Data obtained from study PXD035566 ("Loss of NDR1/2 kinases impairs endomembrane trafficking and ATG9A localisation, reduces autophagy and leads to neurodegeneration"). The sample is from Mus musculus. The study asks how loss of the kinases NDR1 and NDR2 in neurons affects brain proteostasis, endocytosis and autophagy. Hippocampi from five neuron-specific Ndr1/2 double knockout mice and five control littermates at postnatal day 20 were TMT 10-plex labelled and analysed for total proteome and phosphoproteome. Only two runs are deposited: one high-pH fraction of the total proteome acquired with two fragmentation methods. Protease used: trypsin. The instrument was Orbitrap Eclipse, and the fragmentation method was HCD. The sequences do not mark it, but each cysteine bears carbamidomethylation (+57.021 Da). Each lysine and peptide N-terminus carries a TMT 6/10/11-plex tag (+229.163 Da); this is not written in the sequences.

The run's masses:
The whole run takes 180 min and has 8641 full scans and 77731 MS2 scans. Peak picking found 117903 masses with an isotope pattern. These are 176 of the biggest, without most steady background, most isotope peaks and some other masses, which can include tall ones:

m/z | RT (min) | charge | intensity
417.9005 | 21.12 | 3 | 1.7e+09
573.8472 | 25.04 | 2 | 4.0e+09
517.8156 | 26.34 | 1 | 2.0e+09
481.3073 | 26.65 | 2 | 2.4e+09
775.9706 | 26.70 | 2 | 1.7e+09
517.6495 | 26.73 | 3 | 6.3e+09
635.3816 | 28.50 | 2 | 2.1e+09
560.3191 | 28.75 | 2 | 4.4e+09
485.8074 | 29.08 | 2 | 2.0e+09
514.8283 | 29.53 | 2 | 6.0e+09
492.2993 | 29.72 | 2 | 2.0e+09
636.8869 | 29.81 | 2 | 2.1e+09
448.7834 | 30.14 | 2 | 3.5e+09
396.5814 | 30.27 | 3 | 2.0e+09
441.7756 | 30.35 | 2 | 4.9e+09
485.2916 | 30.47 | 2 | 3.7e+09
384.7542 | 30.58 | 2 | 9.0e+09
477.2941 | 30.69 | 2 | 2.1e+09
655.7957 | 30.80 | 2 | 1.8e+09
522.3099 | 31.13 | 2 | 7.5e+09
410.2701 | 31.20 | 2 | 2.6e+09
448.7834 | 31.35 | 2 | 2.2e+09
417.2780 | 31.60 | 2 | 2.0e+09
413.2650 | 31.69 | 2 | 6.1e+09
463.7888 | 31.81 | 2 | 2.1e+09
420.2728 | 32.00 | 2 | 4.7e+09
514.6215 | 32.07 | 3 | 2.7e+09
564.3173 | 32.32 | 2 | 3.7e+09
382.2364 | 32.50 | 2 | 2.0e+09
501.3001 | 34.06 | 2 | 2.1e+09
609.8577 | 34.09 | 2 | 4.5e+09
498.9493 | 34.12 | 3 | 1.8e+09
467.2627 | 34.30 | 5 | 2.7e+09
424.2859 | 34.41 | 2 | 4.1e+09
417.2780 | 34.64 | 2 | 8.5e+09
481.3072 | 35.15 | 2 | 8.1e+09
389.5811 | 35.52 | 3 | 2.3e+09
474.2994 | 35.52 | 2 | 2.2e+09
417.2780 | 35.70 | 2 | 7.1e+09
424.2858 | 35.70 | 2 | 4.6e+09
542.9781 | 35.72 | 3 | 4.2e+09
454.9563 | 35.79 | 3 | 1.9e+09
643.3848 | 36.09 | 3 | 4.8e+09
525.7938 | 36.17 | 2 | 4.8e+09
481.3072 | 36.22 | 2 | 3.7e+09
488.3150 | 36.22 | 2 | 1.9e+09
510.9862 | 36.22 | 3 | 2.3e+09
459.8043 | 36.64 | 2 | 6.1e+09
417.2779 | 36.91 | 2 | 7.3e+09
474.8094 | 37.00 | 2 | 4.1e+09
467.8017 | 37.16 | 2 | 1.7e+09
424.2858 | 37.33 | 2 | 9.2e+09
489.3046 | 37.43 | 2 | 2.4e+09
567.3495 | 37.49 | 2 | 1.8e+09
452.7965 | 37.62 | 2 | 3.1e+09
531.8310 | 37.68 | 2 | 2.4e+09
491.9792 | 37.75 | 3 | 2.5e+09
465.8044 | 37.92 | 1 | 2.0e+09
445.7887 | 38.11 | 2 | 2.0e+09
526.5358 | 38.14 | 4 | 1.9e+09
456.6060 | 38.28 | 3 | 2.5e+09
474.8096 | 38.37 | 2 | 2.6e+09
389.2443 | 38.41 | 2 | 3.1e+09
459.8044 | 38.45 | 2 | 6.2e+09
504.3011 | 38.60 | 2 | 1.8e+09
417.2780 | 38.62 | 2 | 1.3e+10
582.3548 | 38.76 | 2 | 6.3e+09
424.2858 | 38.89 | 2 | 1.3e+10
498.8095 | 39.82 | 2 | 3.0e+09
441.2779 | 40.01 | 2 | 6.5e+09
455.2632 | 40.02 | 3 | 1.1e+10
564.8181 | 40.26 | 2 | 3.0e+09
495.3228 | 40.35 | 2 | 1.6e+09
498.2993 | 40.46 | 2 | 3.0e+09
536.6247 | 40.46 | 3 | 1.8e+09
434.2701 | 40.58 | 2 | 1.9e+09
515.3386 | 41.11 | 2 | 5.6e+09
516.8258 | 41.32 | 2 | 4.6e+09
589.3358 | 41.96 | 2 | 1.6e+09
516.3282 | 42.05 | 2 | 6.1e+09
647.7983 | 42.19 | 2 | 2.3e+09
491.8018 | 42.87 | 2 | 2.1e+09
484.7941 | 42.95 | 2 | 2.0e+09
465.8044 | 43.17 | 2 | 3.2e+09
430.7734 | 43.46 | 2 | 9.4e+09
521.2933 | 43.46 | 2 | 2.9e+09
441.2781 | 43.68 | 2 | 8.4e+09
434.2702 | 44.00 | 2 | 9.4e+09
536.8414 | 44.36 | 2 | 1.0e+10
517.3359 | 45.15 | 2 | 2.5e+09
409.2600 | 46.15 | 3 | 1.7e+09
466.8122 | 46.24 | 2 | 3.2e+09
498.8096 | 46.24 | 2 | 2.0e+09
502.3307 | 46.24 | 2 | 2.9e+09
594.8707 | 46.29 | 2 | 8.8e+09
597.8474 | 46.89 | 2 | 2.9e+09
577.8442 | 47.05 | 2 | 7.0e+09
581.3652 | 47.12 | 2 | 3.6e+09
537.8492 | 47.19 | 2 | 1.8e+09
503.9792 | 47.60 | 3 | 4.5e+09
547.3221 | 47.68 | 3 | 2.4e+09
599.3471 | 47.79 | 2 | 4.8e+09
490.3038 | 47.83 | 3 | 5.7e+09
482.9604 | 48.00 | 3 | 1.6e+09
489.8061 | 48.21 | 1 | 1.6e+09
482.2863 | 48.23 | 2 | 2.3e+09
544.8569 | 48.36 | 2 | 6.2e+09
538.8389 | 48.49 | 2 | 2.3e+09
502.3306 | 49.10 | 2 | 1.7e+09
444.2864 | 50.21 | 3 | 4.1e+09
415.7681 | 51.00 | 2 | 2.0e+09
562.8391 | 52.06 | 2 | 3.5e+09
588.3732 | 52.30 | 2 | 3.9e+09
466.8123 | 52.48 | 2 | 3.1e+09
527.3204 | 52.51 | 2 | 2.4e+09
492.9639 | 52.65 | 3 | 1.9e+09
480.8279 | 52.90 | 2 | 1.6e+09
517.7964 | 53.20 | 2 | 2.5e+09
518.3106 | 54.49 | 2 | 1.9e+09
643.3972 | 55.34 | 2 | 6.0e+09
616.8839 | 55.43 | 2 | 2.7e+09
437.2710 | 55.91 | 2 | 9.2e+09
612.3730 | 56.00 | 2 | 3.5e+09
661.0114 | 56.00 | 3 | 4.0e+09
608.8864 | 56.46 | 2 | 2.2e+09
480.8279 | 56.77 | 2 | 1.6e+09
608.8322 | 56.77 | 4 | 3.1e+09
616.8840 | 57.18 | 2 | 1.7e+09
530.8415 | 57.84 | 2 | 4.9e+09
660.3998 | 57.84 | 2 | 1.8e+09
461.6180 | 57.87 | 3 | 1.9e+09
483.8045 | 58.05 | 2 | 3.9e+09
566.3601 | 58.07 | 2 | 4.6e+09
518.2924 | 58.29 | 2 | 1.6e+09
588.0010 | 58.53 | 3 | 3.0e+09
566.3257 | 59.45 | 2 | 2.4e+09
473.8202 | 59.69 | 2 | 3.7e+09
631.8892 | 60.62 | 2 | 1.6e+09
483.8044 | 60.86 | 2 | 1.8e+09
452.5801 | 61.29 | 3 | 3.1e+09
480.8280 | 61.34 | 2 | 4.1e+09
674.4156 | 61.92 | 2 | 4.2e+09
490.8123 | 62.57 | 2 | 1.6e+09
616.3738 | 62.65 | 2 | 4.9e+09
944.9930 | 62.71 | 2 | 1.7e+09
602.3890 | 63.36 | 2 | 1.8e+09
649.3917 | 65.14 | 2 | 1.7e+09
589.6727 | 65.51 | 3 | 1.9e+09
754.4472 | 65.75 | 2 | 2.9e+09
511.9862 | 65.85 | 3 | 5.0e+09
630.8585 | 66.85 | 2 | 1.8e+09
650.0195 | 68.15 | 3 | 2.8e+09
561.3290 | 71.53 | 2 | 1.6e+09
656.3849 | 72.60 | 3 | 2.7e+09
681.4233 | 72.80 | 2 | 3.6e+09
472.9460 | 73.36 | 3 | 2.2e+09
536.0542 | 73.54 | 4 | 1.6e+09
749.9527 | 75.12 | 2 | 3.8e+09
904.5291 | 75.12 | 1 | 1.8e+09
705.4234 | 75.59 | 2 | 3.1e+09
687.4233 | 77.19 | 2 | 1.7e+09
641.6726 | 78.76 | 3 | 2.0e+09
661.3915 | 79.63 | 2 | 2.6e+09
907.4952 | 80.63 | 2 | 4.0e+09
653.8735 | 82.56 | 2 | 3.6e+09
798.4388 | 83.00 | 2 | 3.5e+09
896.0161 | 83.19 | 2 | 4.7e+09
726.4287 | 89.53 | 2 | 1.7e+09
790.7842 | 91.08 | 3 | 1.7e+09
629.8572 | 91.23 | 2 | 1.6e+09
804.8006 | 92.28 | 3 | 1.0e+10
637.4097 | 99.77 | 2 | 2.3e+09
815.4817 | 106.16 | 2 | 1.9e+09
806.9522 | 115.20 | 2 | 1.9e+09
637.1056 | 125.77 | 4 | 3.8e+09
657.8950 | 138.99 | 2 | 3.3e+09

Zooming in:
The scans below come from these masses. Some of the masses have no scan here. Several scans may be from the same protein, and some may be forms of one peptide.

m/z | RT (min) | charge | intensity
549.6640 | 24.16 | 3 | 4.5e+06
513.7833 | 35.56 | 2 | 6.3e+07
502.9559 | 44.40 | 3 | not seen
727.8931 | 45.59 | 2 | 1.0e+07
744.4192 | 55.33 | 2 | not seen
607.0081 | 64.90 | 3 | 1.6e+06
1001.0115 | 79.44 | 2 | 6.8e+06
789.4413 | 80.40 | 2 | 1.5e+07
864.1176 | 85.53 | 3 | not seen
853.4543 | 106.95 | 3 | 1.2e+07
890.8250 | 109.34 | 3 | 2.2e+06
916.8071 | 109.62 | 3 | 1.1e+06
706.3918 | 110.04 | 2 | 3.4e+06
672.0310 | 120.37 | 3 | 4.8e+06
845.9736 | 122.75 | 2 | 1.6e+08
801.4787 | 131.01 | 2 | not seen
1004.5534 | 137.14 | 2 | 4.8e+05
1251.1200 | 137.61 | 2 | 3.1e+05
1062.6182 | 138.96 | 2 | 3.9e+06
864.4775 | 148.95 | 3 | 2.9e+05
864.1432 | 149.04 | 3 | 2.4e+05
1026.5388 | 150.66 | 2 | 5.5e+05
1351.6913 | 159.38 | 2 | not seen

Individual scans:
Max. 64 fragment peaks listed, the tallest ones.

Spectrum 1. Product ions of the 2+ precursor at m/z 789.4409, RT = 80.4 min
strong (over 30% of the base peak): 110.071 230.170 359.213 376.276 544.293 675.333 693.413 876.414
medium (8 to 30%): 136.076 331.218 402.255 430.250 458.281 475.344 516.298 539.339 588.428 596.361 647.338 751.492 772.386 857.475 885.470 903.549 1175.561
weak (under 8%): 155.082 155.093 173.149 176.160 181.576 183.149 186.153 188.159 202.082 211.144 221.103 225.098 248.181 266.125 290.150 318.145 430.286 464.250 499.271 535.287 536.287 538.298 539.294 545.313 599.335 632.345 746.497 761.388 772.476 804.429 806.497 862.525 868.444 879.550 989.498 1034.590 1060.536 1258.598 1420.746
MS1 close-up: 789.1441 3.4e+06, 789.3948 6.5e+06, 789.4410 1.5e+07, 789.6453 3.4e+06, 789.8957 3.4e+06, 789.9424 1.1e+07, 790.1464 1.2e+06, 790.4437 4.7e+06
Explained peaks: imm Y = 136.076; int(PG) = 155.082; int(PL-CO) = 183.149; int(PL) = 211.144; intact tag = 230.170; int(PGY) = 318.145; a1 = 331.218; b1 = 359.213; y1 = 376.276; a2 = 402.255; b2 = 430.250; a3 = 516.298; y2 = 539.339; b3 = 544.293; y3 = 596.361; a4 = 647.338; b4 = 675.333; y4 = 693.413; b5 = 772.386; y5 = 806.497; a6 = 857.475; b6-NH3 = 868.444; b6 = 885.470; y6 = 903.549; y7 = 1034.590
ID: EANMPLPGYK [very high, 99%]
Protein: Plastin-3 (Pls3, Q99K51)

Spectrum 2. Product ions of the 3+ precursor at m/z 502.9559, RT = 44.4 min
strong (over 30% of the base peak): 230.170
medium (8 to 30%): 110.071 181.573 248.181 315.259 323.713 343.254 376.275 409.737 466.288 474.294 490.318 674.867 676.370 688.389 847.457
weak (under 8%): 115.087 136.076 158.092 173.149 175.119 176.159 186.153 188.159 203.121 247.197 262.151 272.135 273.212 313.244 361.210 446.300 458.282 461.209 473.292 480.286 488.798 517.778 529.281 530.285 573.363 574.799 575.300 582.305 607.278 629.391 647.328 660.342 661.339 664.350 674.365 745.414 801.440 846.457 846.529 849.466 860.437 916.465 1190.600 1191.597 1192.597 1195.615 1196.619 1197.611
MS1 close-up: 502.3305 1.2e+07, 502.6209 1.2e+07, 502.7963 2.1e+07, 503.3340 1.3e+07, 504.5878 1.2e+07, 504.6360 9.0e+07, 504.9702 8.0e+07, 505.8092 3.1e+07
Explained peaks: intact tag = 230.170; a1 = 315.259; y3²⁺ = 323.713; b1 = 343.254; y1 = 376.275; y5²⁺ = 409.737; a2 = 446.300; y2-NH3 = 473.292; b2 = 474.294; y2 = 490.318; b3 = 573.363; y8²⁺ = 582.305; y3-NH3 = 629.391; b4 = 688.389; b5 = 745.414; y5-NH3 = 801.440; b6 = 860.437; y6-NH3 = 916.465
ID: LMVDGDRNK at M+1 [very high, 99%]
Protein: Plastin-3 (Pls3, Q99K51)

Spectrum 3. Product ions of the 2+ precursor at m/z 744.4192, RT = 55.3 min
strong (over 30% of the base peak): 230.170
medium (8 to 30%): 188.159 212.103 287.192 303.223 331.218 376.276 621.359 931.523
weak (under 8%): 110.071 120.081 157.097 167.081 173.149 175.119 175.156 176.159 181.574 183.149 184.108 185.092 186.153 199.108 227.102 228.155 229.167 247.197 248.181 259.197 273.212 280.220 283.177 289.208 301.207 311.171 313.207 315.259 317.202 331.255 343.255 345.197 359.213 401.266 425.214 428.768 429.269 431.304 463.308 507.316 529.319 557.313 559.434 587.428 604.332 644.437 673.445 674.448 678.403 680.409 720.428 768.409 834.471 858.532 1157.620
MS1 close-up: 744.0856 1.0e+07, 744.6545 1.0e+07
Explained peaks: intact tag = 230.170; a1 = 303.223; int(PNV) = 311.171; b1 = 331.218; y1 = 376.276; int(PNVN) = 425.214; y2 = 507.316; a3 = 529.319; b3 = 557.313; y3-NH3 = 604.332; y3 = 621.359; y4 = 720.428; b5 = 768.409; y5 = 834.471; y6 = 931.523; y8 = 1157.620
ID: TPEPNVNMK [very high, 99%]
Protein: Elongator complex protein 4 (Elp4, Q9ER73)

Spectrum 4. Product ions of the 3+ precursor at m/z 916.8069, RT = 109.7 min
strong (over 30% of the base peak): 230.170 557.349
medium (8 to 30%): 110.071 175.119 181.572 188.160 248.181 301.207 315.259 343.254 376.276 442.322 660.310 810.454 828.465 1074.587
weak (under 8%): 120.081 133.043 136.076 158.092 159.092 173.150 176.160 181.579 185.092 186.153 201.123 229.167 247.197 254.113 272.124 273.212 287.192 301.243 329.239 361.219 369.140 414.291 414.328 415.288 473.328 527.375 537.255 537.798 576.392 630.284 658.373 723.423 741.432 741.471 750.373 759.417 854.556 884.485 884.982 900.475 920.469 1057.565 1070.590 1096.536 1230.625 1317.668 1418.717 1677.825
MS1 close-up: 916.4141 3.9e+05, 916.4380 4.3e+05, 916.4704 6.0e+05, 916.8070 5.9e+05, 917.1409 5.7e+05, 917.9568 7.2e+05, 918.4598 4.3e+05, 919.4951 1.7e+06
Explained peaks: imm C(cam) = 133.043; y1-NH3 = 158.092; imm W = 159.092; y1 = 175.119; int(PS) = 185.092; int(SI) = 201.123; intact tag = 230.170; int(PSS-H2O) = 254.113; int(PSS) = 272.124; a1 = 315.259; b1 = 343.254; a2 = 414.328; int(GK) = 415.288; b2 = 442.322; y7²⁺ = 537.798; b3 = 557.349; y5 = 660.310; b5-H2O = 723.423; b5 = 741.432; b6-H2O = 810.454; b6 = 828.465; y7-NH3 = 1057.565; b8 = 1070.590; y7 = 1074.587; b9 = 1230.625; y10 = 1317.668; y11 = 1418.717; y13 = 1677.825
ID: IVDPSSIECVTGADGKPSWDR at M+1 [very high, 99%]
Protein: CUB and sushi domain-containing protein 1 (Csmd1, Q923L3)

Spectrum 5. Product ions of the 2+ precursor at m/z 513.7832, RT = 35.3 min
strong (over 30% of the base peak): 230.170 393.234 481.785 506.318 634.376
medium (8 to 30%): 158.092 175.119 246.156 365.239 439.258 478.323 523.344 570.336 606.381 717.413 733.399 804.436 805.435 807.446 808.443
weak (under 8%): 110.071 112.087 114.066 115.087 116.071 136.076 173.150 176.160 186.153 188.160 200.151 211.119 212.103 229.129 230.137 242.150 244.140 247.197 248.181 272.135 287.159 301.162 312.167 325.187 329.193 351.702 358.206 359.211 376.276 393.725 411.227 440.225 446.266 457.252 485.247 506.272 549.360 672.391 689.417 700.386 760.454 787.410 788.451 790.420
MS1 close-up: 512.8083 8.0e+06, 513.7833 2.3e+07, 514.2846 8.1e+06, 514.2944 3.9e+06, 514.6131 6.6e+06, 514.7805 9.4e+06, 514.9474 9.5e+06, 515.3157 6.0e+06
Explained peaks: none made
ID: none found

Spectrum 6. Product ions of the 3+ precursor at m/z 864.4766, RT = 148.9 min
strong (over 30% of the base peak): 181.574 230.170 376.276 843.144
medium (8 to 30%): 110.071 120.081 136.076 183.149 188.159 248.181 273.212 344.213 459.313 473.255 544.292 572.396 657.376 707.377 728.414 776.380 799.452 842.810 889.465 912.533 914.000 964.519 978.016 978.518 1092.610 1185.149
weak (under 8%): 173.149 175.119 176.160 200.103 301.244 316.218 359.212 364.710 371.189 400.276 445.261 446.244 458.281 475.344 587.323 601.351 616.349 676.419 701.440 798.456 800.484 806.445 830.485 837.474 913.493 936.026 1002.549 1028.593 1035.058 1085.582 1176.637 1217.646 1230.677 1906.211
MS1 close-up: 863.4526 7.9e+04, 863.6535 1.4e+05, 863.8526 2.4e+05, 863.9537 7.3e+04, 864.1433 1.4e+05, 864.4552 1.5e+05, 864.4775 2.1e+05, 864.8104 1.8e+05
Explained peaks: intact tag = 230.170; a1 = 316.218; b1 = 344.213; y1 = 376.276; a2 = 445.261; y2-CH4SO = 459.313; b2 = 473.255; b3 = 544.292; y3-CH4SO = 572.396; b4 = 657.376; y4-CH4SO = 701.440; b5 = 728.414; b6 = 799.452; y5-CH4SO = 830.485; p-CH4SO³⁺ = 842.810; p-CH4SO³⁺ M+1 = 843.144; b7 = 912.533; b15²⁺ = 913.493; b15²⁺ M+1 = 914.000; b16²⁺ = 978.016; b16²⁺ M+1 = 978.518; y9-CH4SO = 1230.677
ID: NEALAALLRDGETLEELM[Oxidation]K at M+1 [very high, 99%]
Protein: Plastin-3 (Pls3, Q99K51)

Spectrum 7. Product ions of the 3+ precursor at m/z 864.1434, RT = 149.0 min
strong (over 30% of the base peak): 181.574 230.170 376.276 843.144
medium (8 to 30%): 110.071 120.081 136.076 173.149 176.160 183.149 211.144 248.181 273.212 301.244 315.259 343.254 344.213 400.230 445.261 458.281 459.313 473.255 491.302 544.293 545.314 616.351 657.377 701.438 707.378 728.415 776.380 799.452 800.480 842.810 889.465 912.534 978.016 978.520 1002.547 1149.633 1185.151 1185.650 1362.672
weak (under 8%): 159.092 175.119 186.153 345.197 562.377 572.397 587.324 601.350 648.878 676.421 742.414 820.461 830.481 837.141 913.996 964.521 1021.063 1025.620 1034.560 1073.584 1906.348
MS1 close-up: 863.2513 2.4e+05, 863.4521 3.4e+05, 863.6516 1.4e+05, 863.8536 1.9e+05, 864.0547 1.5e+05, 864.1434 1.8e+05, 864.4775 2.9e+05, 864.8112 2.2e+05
Explained peaks: intact tag = 230.170; b1 = 344.213; y1 = 376.276; a2 = 445.261; y2-CH4SO = 459.313; b2 = 473.255; b3 = 544.293; y3-CH4SO = 572.397; b10²⁺ = 648.878; b4 = 657.377; y4-CH4SO = 701.438; b5 = 728.415; b6 = 799.452; y5-CH4SO = 830.481; p-CH4SO³⁺ = 842.810; b7 = 912.534; b16²⁺ = 978.016; b16²⁺ M+1 = 978.520; b8 = 1025.620; b17²⁺ = 1034.560
ID: NEALAALLRDGETLEELM[Oxidation]K [very high, 99%]
Protein: Plastin-3 (Pls3, Q99K51)

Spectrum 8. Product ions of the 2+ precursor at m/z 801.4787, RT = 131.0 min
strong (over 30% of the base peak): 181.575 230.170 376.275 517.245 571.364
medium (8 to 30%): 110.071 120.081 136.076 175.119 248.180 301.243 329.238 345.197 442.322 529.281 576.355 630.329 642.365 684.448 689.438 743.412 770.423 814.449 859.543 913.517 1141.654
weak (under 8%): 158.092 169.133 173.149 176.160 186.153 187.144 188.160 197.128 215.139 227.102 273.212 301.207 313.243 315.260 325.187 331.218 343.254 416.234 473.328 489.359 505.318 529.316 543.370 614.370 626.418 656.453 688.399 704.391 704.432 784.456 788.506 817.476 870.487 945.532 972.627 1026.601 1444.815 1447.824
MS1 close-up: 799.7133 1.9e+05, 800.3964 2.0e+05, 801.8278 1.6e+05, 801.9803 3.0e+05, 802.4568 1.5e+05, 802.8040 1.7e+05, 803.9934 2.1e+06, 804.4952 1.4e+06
Explained peaks: intact tag = 230.170; b1 = 345.197; y1 = 376.275; y2 = 505.318; b3 = 517.245; y3 = 576.355; b4 = 630.329; y4 = 689.438; b5 = 743.412; y5 = 788.506; b6 = 814.449; y6 = 859.543; b7 = 913.517; y7 = 972.627; b8 = 1026.601
ID: DGDILAVIAEK [very high, 99%]
Protein: WD repeat-containing protein 19 (Wdr19, Q3UGF1)

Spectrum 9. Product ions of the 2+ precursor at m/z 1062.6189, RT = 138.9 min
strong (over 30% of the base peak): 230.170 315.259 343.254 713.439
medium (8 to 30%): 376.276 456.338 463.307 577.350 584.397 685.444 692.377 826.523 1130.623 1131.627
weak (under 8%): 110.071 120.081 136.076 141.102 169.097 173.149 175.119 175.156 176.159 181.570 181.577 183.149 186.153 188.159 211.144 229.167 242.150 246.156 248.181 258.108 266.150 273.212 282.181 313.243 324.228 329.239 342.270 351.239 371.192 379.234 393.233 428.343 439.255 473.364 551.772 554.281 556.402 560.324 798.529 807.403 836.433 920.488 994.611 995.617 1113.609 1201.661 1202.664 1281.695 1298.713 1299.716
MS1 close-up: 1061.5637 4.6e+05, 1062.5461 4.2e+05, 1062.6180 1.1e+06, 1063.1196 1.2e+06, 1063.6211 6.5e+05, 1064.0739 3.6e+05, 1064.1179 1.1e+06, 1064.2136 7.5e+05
Explained peaks: int(PA-CO) = 141.102; int(PA) = 169.097; int(LP-CO) = 183.149; int(LP) = 211.144; intact tag = 230.170; int(LQ) = 242.150; int(QE) = 258.108; int(PAP) = 266.150; int(LPA) = 282.181; a1 = 315.259; int(PLL) = 324.228; b1 = 343.254; int(LQE) = 371.192; y1 = 376.276; int(LPAP) = 379.234; a2 = 428.343; int(PLLD) = 439.255; b2 = 456.338; y2 = 463.307; int(PLLDD) = 554.281; a3 = 556.402; y3-NH3 = 560.324; y3 = 577.350; b3 = 584.397; a4 = 685.444; y4 = 692.377; b4 = 713.439; a5 = 798.529; y5 = 807.403; b5 = 826.523; y6 = 920.488; b7 = 994.611; b7 M+1 = 995.617; y8 = 1130.623; y8 M+1 = 1131.627; y9 = 1201.661; y9 M+1 = 1202.664; y10-NH3 = 1281.695; y10 = 1298.713; y10 M+1 = 1299.716
ID: ILQELPAPLLDDNSK [very high, 99%]
Protein: Elongator complex protein 4 (Elp4, Q9ER73)

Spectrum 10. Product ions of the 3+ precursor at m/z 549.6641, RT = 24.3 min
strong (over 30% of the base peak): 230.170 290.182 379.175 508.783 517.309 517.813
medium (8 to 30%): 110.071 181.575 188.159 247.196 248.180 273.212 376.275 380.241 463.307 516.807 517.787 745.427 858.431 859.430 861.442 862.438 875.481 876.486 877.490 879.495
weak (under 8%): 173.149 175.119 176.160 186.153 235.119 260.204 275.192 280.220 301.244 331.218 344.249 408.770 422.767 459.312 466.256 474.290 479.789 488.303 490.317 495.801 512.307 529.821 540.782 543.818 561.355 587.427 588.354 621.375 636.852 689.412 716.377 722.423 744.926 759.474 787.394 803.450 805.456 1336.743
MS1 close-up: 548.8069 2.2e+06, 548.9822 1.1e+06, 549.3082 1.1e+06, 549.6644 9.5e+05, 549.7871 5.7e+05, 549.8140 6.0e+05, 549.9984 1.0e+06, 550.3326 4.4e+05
Explained peaks: intact tag = 230.170; y1 = 376.275; b3²⁺ = 422.767; b4²⁺ = 479.789; y2 = 490.317; b5²⁺ = 543.818; y3 = 561.355; b1 = 587.427; y4 = 689.412; y5 = 803.450
ID: KQENQANK [high, 90%]
Protein: DnaJ homolog subfamily C member 30, mitochondrial (Dnajc30, P59041)

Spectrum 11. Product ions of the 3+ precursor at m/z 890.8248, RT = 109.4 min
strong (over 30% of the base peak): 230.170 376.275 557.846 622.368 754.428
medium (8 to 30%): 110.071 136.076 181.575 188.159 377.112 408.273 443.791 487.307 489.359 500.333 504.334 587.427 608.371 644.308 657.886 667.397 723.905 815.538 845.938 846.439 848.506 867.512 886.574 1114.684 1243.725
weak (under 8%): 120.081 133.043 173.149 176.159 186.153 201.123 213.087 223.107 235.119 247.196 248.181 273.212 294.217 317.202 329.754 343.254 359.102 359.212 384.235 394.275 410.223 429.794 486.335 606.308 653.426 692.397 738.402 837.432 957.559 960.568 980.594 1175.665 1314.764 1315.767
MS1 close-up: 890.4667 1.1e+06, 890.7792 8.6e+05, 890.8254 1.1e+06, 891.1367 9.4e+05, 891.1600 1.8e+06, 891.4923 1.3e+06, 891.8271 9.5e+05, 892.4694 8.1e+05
Explained peaks: imm C(cam) = 133.043; imm Y = 136.076; int(LS) = 201.123; intact tag = 230.170; b1²⁺ = 294.217; int(CTD-H2O) = 359.102; y1 = 376.275; int(CTD) = 377.112; b3²⁺ = 408.273; b4²⁺ = 443.791; y2-NH3 = 487.307; b5²⁺ = 500.333; y2 = 504.334; b6²⁺ = 557.846; b1 = 587.427; b7²⁺ = 622.368; b8²⁺ = 657.886; y3 = 667.397; y4 = 754.428; b3 = 815.538; b11-NH3²⁺ = 837.432; b11²⁺ = 845.938; b11²⁺ M+1 = 846.439; y5 = 867.512; b4 = 886.574; y6 = 980.594; b6 = 1114.684; b7 = 1243.725; b8 = 1314.764; b8 M+1 = 1315.767
ID: KVEALDEACTDLLSYQK [very high, 99%]
Protein: Phosphorylase b kinase regulatory subunit alpha, skeletal muscle isoform (Phka1, P18826)

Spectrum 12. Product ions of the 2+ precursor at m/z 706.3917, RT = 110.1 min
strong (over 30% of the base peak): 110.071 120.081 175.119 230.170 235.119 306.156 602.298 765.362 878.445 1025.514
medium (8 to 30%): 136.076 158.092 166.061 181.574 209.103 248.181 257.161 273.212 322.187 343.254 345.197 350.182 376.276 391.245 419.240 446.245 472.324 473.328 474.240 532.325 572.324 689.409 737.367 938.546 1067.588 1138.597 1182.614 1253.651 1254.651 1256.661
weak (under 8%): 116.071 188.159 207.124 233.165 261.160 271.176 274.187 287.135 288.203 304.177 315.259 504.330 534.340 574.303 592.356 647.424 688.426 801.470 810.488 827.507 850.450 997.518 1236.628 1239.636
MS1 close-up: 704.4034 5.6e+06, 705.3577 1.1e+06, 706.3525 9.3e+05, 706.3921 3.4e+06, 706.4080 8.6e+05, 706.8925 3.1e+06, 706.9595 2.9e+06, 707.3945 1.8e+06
Explained peaks: imm F = 120.081; imm Y = 136.076; y1-NH3 = 158.092; y1 = 175.119; intact tag = 230.170; int(LF-CO) = 233.165; y2-NH3 = 257.161; int(LF) = 261.160; y2 = 274.187; b1 = 345.197; a2 = 446.245; b2 = 474.240; y4 = 534.340; a3 = 574.303; b3 = 602.298; y5 = 647.424; a4 = 737.367; b4 = 765.362; y6 = 810.488; a5 = 850.450; b5 = 878.445; y7 = 938.546; a6 = 997.518; b6 = 1025.514; y8 = 1067.588; b7 = 1138.597
ID: DEQYLFLVR [very high, 99%]
Protein: Sortilin-related receptor (Sorl1, O88307)

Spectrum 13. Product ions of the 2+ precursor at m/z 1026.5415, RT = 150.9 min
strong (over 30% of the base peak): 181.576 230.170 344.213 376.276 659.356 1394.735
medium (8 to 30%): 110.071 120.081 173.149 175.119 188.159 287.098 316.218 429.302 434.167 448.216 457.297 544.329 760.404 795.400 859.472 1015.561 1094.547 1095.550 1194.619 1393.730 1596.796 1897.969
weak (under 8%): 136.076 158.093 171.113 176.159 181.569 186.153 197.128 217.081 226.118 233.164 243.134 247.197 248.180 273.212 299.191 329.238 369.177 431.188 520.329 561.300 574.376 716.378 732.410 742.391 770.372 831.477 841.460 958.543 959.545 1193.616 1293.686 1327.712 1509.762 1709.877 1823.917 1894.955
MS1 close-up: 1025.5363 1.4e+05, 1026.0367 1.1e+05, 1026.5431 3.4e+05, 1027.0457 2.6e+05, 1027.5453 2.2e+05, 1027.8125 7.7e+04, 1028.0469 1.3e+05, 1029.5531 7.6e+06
Explained peaks: imm F = 120.081; y1-NH3 = 158.093; int(GL) = 171.113; y1 = 175.119; int(DT) = 217.081; intact tag = 230.170; int(LE) = 243.134; a1 = 316.218; b1 = 344.213; a2 = 429.302; y4-NH3 = 431.188; y4 = 448.216; b2 = 457.297; b3 = 544.329; y5 = 561.300; b4 = 659.356; a5 = 732.410; b5-H2O = 742.391; b5 = 760.404; y7 = 795.400; a6 = 831.477; b6-H2O = 841.460; b6 = 859.472; b7 = 958.543; b7 M+1 = 959.545; b8 = 1015.561; y10 = 1094.547; y10 M+1 = 1095.550; y11 = 1193.616; y11 M+1 = 1194.619; y13 = 1393.730
ID: NLSDTVVGLESFIGSER [very high, 99%]
Protein: Elongator complex protein 4 (Elp4, Q9ER73)

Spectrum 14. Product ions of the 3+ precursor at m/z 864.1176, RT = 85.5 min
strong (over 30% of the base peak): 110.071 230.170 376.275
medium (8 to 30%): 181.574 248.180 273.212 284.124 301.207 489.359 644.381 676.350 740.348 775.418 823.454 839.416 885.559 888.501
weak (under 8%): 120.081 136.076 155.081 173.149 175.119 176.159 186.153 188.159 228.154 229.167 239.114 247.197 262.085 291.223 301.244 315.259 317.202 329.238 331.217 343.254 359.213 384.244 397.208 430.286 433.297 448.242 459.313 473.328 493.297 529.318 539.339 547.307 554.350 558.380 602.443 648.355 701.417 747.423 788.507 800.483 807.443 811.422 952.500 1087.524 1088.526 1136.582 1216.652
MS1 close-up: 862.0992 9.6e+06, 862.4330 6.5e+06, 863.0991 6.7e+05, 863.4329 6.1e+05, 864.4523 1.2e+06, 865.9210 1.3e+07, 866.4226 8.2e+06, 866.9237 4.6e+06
Explained peaks: imm H = 110.071; imm Y = 136.076; intact tag = 230.170; a1 = 273.212; int(PGE) = 284.124; b1 = 301.207; y1 = 376.275; b2-CH4SO = 384.244; int(PGEI) = 397.208; b2 = 448.242; y2 = 489.359; b3-CH4SO = 547.307; y3 = 602.443; b4-CH4SO = 676.350; b4 = 740.348; b5-CH4SO = 775.418; y5 = 788.507; a5 = 811.422; b5 = 839.416; y6 = 885.559; b6-CH4SO = 888.501; b6 = 952.500; b8 = 1136.582; y9 = 1216.652
ID: AM[Oxidation]YEVLPSHTCGNPGEILK [very high, 99%]
Protein: CUB and sushi domain-containing protein 1 (Csmd1, Q923L3)

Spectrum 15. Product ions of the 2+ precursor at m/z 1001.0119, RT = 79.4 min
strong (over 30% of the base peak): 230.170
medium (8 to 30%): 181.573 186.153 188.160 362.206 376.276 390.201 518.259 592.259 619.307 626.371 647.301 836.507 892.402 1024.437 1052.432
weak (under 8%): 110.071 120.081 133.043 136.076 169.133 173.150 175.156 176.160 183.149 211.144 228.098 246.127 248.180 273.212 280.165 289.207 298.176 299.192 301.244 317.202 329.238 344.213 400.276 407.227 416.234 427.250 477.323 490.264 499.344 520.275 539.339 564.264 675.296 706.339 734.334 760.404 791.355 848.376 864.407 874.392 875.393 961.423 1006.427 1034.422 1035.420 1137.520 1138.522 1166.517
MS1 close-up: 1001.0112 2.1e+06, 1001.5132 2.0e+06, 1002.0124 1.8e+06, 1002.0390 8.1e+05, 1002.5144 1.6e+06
Explained peaks: imm C(cam) = 133.043; imm Y = 136.076; intact tag = 230.170; int(PLS-H2O) = 280.165; int(PLS) = 298.176; a1 = 362.206; y1 = 376.276; b1 = 390.201; a2 = 490.264; b2 = 518.259; y2 = 539.339; a3 = 619.307; y3 = 626.371; b3 = 647.301; a4 = 706.339; b4 = 734.334; b5 = 791.355; y5 = 836.507; a6 = 864.407; b6-H2O = 874.392; b6-H2O M+1 = 875.393; b6 = 892.402; a7 = 1024.437; b7-H2O = 1034.422; b7-H2O M+1 = 1035.420; b7 = 1052.432
ID: CQESGTCIPLSYK [very high, 99%]
Protein: Sortilin-related receptor (Sorl1, O88307)

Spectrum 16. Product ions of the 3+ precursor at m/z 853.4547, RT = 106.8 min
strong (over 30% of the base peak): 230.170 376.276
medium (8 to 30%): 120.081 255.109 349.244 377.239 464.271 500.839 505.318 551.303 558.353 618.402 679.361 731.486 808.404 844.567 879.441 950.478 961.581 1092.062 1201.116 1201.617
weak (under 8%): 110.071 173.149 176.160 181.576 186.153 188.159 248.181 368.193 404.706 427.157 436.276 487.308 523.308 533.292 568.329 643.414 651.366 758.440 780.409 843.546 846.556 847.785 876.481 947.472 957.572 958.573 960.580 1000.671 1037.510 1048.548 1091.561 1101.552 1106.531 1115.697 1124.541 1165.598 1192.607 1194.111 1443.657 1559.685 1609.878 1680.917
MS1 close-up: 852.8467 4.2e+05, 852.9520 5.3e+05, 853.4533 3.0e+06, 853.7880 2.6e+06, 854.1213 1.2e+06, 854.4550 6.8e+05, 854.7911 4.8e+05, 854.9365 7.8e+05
Explained peaks: imm F = 120.081; intact tag = 230.170; a1 = 349.244; y1 = 376.276; b1 = 377.239; a2 = 436.276; b2 = 464.271; y2-H2O = 487.308; y6²⁺ = 500.839; y2 = 505.318; a3 = 523.308; b3-H2O = 533.292; b3 = 551.303; y7²⁺ = 558.353; y3 = 618.402; a4 = 651.366; b4 = 679.361; y4 = 731.486; a5 = 780.409; b5 = 808.404; y5 = 844.567; p-NH3³⁺ = 847.785; b6 = 879.441; b7 = 950.478; y6 = 1000.671; b8 = 1037.510; y18²⁺ = 1091.561; b9-H2O = 1106.531; y7 = 1115.697; b9 = 1124.541; b12 = 1443.657
ID: FSSQEAASSFGDDRLLIEK [very high, 99%]
Protein: Propionyl-CoA carboxylase alpha chain, mitochondrial (Pcca, Q91ZA3)

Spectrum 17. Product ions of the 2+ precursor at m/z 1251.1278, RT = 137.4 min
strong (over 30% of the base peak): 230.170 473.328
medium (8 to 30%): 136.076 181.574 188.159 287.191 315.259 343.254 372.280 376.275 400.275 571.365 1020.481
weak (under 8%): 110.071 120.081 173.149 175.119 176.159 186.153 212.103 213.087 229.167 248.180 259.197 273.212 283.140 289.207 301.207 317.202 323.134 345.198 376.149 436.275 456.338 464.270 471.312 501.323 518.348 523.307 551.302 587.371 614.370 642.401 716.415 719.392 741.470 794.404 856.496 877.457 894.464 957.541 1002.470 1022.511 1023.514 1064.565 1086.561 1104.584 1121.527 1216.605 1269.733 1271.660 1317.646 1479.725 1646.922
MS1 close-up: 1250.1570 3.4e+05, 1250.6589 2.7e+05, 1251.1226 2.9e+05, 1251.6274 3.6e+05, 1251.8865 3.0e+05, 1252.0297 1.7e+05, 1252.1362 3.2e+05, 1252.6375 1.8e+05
Explained peaks: imm F = 120.081; imm Y = 136.076; y1 = 175.119; intact tag = 230.170; a1 = 289.207; b1 = 317.202; a2 = 436.275; b2 = 464.270; a3 = 523.307; b3 = 551.302; b5 = 794.404; b7 = 1022.511; b7 M+1 = 1023.514; y9-NH3 = 1086.561
ID: SFSWGIDPYDQPNAIYIER at M+1 [very low, 20%]; else SFSWGIDPYDQPN[Deamidated]AIYIER [very low, 10%]; else SFSWGIDPYDQ[Deamidated]PNAIYIER [very low, 10%]; else none of these [low, 60%]
A deamidated peptide is hard to tell from a heavier isotope of the unmodified one.
Protein: Sortilin-related receptor (Sorl1, O88307), if the peptide is right

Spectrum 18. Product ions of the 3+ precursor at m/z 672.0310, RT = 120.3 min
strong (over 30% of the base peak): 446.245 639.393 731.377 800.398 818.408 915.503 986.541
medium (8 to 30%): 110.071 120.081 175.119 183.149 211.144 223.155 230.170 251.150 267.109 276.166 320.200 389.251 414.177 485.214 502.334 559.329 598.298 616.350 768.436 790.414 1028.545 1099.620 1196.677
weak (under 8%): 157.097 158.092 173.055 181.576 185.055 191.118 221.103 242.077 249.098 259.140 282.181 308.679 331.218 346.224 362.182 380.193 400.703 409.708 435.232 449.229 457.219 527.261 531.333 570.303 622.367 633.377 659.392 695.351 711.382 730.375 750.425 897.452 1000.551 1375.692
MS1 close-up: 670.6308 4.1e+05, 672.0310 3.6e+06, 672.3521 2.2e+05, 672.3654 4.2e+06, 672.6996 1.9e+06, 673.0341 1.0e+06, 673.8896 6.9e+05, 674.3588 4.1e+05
Explained peaks: imm H = 110.071; imm F = 120.081; y1-NH3 = 158.092; int(GD) = 173.055; y1 = 175.119; int(PL-CO) = 183.149; int(PL) = 211.144; int(HI-CO) = 223.155; intact tag = 230.170; int(EH-H2O) = 249.098; int(HI) = 251.150; y2-NH3 = 259.140; int(EH) = 267.109; y2 = 276.166; int(PLA) = 282.181; y5²⁺ = 320.200; b1 = 331.218; int(EHI-H2O) = 362.182; int(EHI) = 380.193; y3 = 389.251; int(FEH) = 414.177; b2 = 446.245; int(AFEH) = 485.214; y4 = 502.334; int(FEHI) = 527.261; a3 = 531.333; b3 = 559.329; b4 = 616.350; y5-NH3 = 622.367; y5 = 639.393; int(PLAFEH) = 695.351; b5 = 731.377; y6-H2O = 750.425; y6 = 768.436; a6 = 790.414; b6-H2O = 800.398; b6 = 818.408; b7-H2O = 897.452; y7 = 915.503; y8 = 986.541; a8 = 1000.551; b8 = 1028.545; y9 = 1099.620; y10 = 1196.677; b11 = 1375.692
ID: TDLGDSPLAFEHILTR [very high, 99%]
Protein: Sortilin-related receptor (Sorl1, O88307)

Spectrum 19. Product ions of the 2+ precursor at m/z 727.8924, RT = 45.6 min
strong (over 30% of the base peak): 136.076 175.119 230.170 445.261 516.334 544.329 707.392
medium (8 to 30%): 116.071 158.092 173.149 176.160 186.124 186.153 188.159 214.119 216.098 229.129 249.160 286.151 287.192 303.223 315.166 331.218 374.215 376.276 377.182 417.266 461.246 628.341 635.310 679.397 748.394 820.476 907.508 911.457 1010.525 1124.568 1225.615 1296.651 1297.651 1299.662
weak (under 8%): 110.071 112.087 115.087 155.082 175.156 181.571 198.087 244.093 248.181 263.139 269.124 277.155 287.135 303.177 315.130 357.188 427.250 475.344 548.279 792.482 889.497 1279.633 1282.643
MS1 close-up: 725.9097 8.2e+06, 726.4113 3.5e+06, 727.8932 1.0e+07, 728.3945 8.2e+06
Explained peaks: imm R-NH3 = 112.087; imm Y = 136.076; y1-NH3 = 158.092; y1 = 175.119; int(NV-CO) = 186.124; int(SAG-H2O) = 198.087; int(NV) = 214.119; int(SAG) = 216.098; y2-NH3 = 229.129; intact tag = 230.170; int(YI-CO) = 249.160; int(VY) = 263.139; int(YI) = 277.155; y3-NH3 = 286.151; int(SAGA) = 287.135; y3 = 303.177; a1 = 303.223; b1 = 331.218; y4-NH3 = 357.188; y4 = 374.215; int(NVY) = 377.182; a2 = 417.266; b2-H2O = 427.250; b2 = 445.261; y5 = 461.246; a3 = 516.334; b3 = 544.329; y6 = 548.279; y7 = 635.310; a4 = 679.397; b4 = 707.392; y8 = 748.394; a5 = 792.482; b5 = 820.476; b6-H2O = 889.497; b6 = 907.508; y9 = 911.457; y10 = 1010.525; y11 = 1124.568
ID: TNVYISSSAGAR [very high, 99%]
Protein: Sortilin-related receptor (Sorl1, O88307)

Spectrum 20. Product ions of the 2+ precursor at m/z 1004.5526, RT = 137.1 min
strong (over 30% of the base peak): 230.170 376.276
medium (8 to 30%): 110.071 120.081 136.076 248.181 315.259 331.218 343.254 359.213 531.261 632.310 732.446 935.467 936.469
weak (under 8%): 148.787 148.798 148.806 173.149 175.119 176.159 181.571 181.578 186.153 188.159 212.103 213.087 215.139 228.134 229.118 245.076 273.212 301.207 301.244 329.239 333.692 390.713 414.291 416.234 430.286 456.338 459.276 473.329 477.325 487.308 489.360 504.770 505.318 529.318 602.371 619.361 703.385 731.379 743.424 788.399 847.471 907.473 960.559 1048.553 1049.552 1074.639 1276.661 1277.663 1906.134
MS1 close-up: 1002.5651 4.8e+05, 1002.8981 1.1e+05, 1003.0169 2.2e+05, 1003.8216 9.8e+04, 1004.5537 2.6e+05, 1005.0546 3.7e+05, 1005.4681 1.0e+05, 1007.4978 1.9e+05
Explained peaks: imm F = 120.081; intact tag = 230.170; a1 = 331.218; b1 = 359.213; y1 = 376.276; b2 = 416.234; y2-H2O = 487.308; y2 = 505.318; b3 = 531.261; y3 = 619.361; b4 = 632.310; a5 = 703.385; b5 = 731.379; y4 = 732.446; b6 = 788.399; y5 = 847.471; a7 = 907.473; b7 = 935.467; y6 = 960.559; b8 = 1048.553; b8 M+1 = 1049.552; b10 = 1276.661
ID: EGDTVGFLLDLNEK [very high, 99%]
Protein: RING finger and SPRY domain-containing protein 1 (Rspry1, Q8BVR6)

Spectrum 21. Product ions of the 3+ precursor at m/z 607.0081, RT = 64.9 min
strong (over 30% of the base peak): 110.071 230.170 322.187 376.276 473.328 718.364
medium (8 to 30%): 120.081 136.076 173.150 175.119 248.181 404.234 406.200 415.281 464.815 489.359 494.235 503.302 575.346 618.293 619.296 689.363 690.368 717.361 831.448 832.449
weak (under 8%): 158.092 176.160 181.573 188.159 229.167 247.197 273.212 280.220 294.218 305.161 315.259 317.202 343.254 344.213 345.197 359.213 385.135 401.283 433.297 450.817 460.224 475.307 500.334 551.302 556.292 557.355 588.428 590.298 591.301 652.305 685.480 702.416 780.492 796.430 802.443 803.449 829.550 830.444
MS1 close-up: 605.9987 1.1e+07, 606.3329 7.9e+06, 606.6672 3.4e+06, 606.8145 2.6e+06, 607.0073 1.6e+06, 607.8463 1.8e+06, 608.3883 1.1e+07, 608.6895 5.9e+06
Explained peaks: imm F = 120.081; y1-NH3 = 158.092; y1 = 175.119; intact tag = 230.170; b1²⁺ = 294.218; y2-NH3 = 305.161; y2 = 322.187; b3²⁺ = 415.281; b4²⁺ = 464.815; y4 = 494.235; b5²⁺ = 500.334; b6²⁺ = 557.355; b3 = 829.550
ID: KIEVANPDGDFR [very high, 99%]
Protein: Sortilin-related receptor (Sorl1, O88307)

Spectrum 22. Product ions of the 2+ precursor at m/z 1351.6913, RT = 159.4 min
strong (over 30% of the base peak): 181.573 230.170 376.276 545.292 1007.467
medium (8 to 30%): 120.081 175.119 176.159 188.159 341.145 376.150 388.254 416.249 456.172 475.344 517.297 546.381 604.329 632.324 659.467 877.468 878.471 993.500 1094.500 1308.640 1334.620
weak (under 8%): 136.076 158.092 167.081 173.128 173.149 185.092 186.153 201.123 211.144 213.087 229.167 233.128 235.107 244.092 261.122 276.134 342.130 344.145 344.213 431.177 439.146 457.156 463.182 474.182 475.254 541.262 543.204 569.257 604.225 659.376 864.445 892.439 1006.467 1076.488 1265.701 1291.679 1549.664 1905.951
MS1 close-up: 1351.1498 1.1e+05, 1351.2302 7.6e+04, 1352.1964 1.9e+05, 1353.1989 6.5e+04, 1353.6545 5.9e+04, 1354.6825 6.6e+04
Explained peaks: imm F = 120.081; imm Y = 136.076; intact tag = 230.170; int(PDQ) = 341.145; int(PYD) = 376.150; y1 = 376.276; a1 = 388.254; b1 = 416.249; int(PDQD) = 456.172; int(SPYD) = 463.182; y2 = 475.344; a2 = 517.297; b2 = 545.292; y3 = 546.381; int(PDQDL) = 569.257; a3 = 604.329; b3 = 632.324; y4 = 659.467; a5 = 864.445; b5 = 892.439; b6 = 1007.467; b7-H2O = 1076.488; b7 = 1094.500; b11 = 1549.664
ID: WESPYDSPDQDLFYAIAVK [very high, 99%]
Protein: Sortilin-related receptor (Sorl1, O88307)

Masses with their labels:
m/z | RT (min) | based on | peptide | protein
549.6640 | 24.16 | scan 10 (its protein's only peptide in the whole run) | KQENQANK | Dnajc30 (rests on one peptide)
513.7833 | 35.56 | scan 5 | unknown | -
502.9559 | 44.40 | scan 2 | LMVDGDRNK at M+1 | Pls3
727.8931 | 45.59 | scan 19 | TNVYISSSAGAR | Sorl1
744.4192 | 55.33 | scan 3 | TPEPNVNMK | Elp4
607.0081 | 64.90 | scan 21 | KIEVANPDGDFR | Sorl1
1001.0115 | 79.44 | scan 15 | CQESGTCIPLSYK | Sorl1
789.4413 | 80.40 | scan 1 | EANMPLPGYK | Pls3
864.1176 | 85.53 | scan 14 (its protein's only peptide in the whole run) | AM[Oxidation]YEVLPSHTCGNPGEILK | Csmd1 (rests on one peptide)
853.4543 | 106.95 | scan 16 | FSSQEAASSFGDDRLLIEK | Pcca
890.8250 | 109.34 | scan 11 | KVEALDEACTDLLSYQK | Phka1
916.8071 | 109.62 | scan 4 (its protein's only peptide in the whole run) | IVDPSSIECVTGADGKPSWDR at M+1 | Csmd1 (rests on one peptide)
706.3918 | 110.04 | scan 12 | DEQYLFLVR | Sorl1
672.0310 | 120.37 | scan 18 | TDLGDSPLAFEHILTR | Sorl1
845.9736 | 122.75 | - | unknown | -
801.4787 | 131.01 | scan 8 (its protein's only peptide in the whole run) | DGDILAVIAEK | Wdr19 (rests on one peptide)
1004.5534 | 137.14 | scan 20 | EGDTVGFLLDLNEK | Rspry1
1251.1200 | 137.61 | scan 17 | SFSWGIDPYDQPNAIYIER at M+1 (only a guess) | Sorl1, if the peptide is right
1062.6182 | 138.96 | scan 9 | ILQELPAPLLDDNSK | Elp4
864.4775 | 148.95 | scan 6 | NEALAALLRDGETLEELM[Oxidation]K at M+1 | Pls3
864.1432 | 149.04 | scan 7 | NEALAALLRDGETLEELM[Oxidation]K | Pls3
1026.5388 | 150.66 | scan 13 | NLSDTVVGLESFIGSER | Elp4
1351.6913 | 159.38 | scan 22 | WESPYDSPDQDLFYAIAVK | Sorl1

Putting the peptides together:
- Scans 1, 2, 6 and 7: 3 peptides of Plastin-3 (Pls3, Q99K51). These scans cover residues 43-52, 60-68 and 248-266 of its 630 residues.
- Scans 3, 9 and 13: 3 peptides of Elongator complex protein 4 (Elp4, Q9ER73). These scans cover residues 124-138, 149-157 and 317-333 of its 422 residues.
- Scans 4 and 14: 2 peptides of CUB and sushi domain-containing protein 1 (Csmd1, Q923L3). These scans cover residues 135-153 and 1596-1616 of its 3564 residues.
- Scans 12, 15, 18, 19, 21 and 22: 6 peptides of Sortilin-related receptor (Sorl1, O88307). These scans cover residues 518-529, 855-866, 1125-1137, 1825-1840, 1903-1911 and 1953-1971 of its 2215 residues. Scan 17 may belong here too.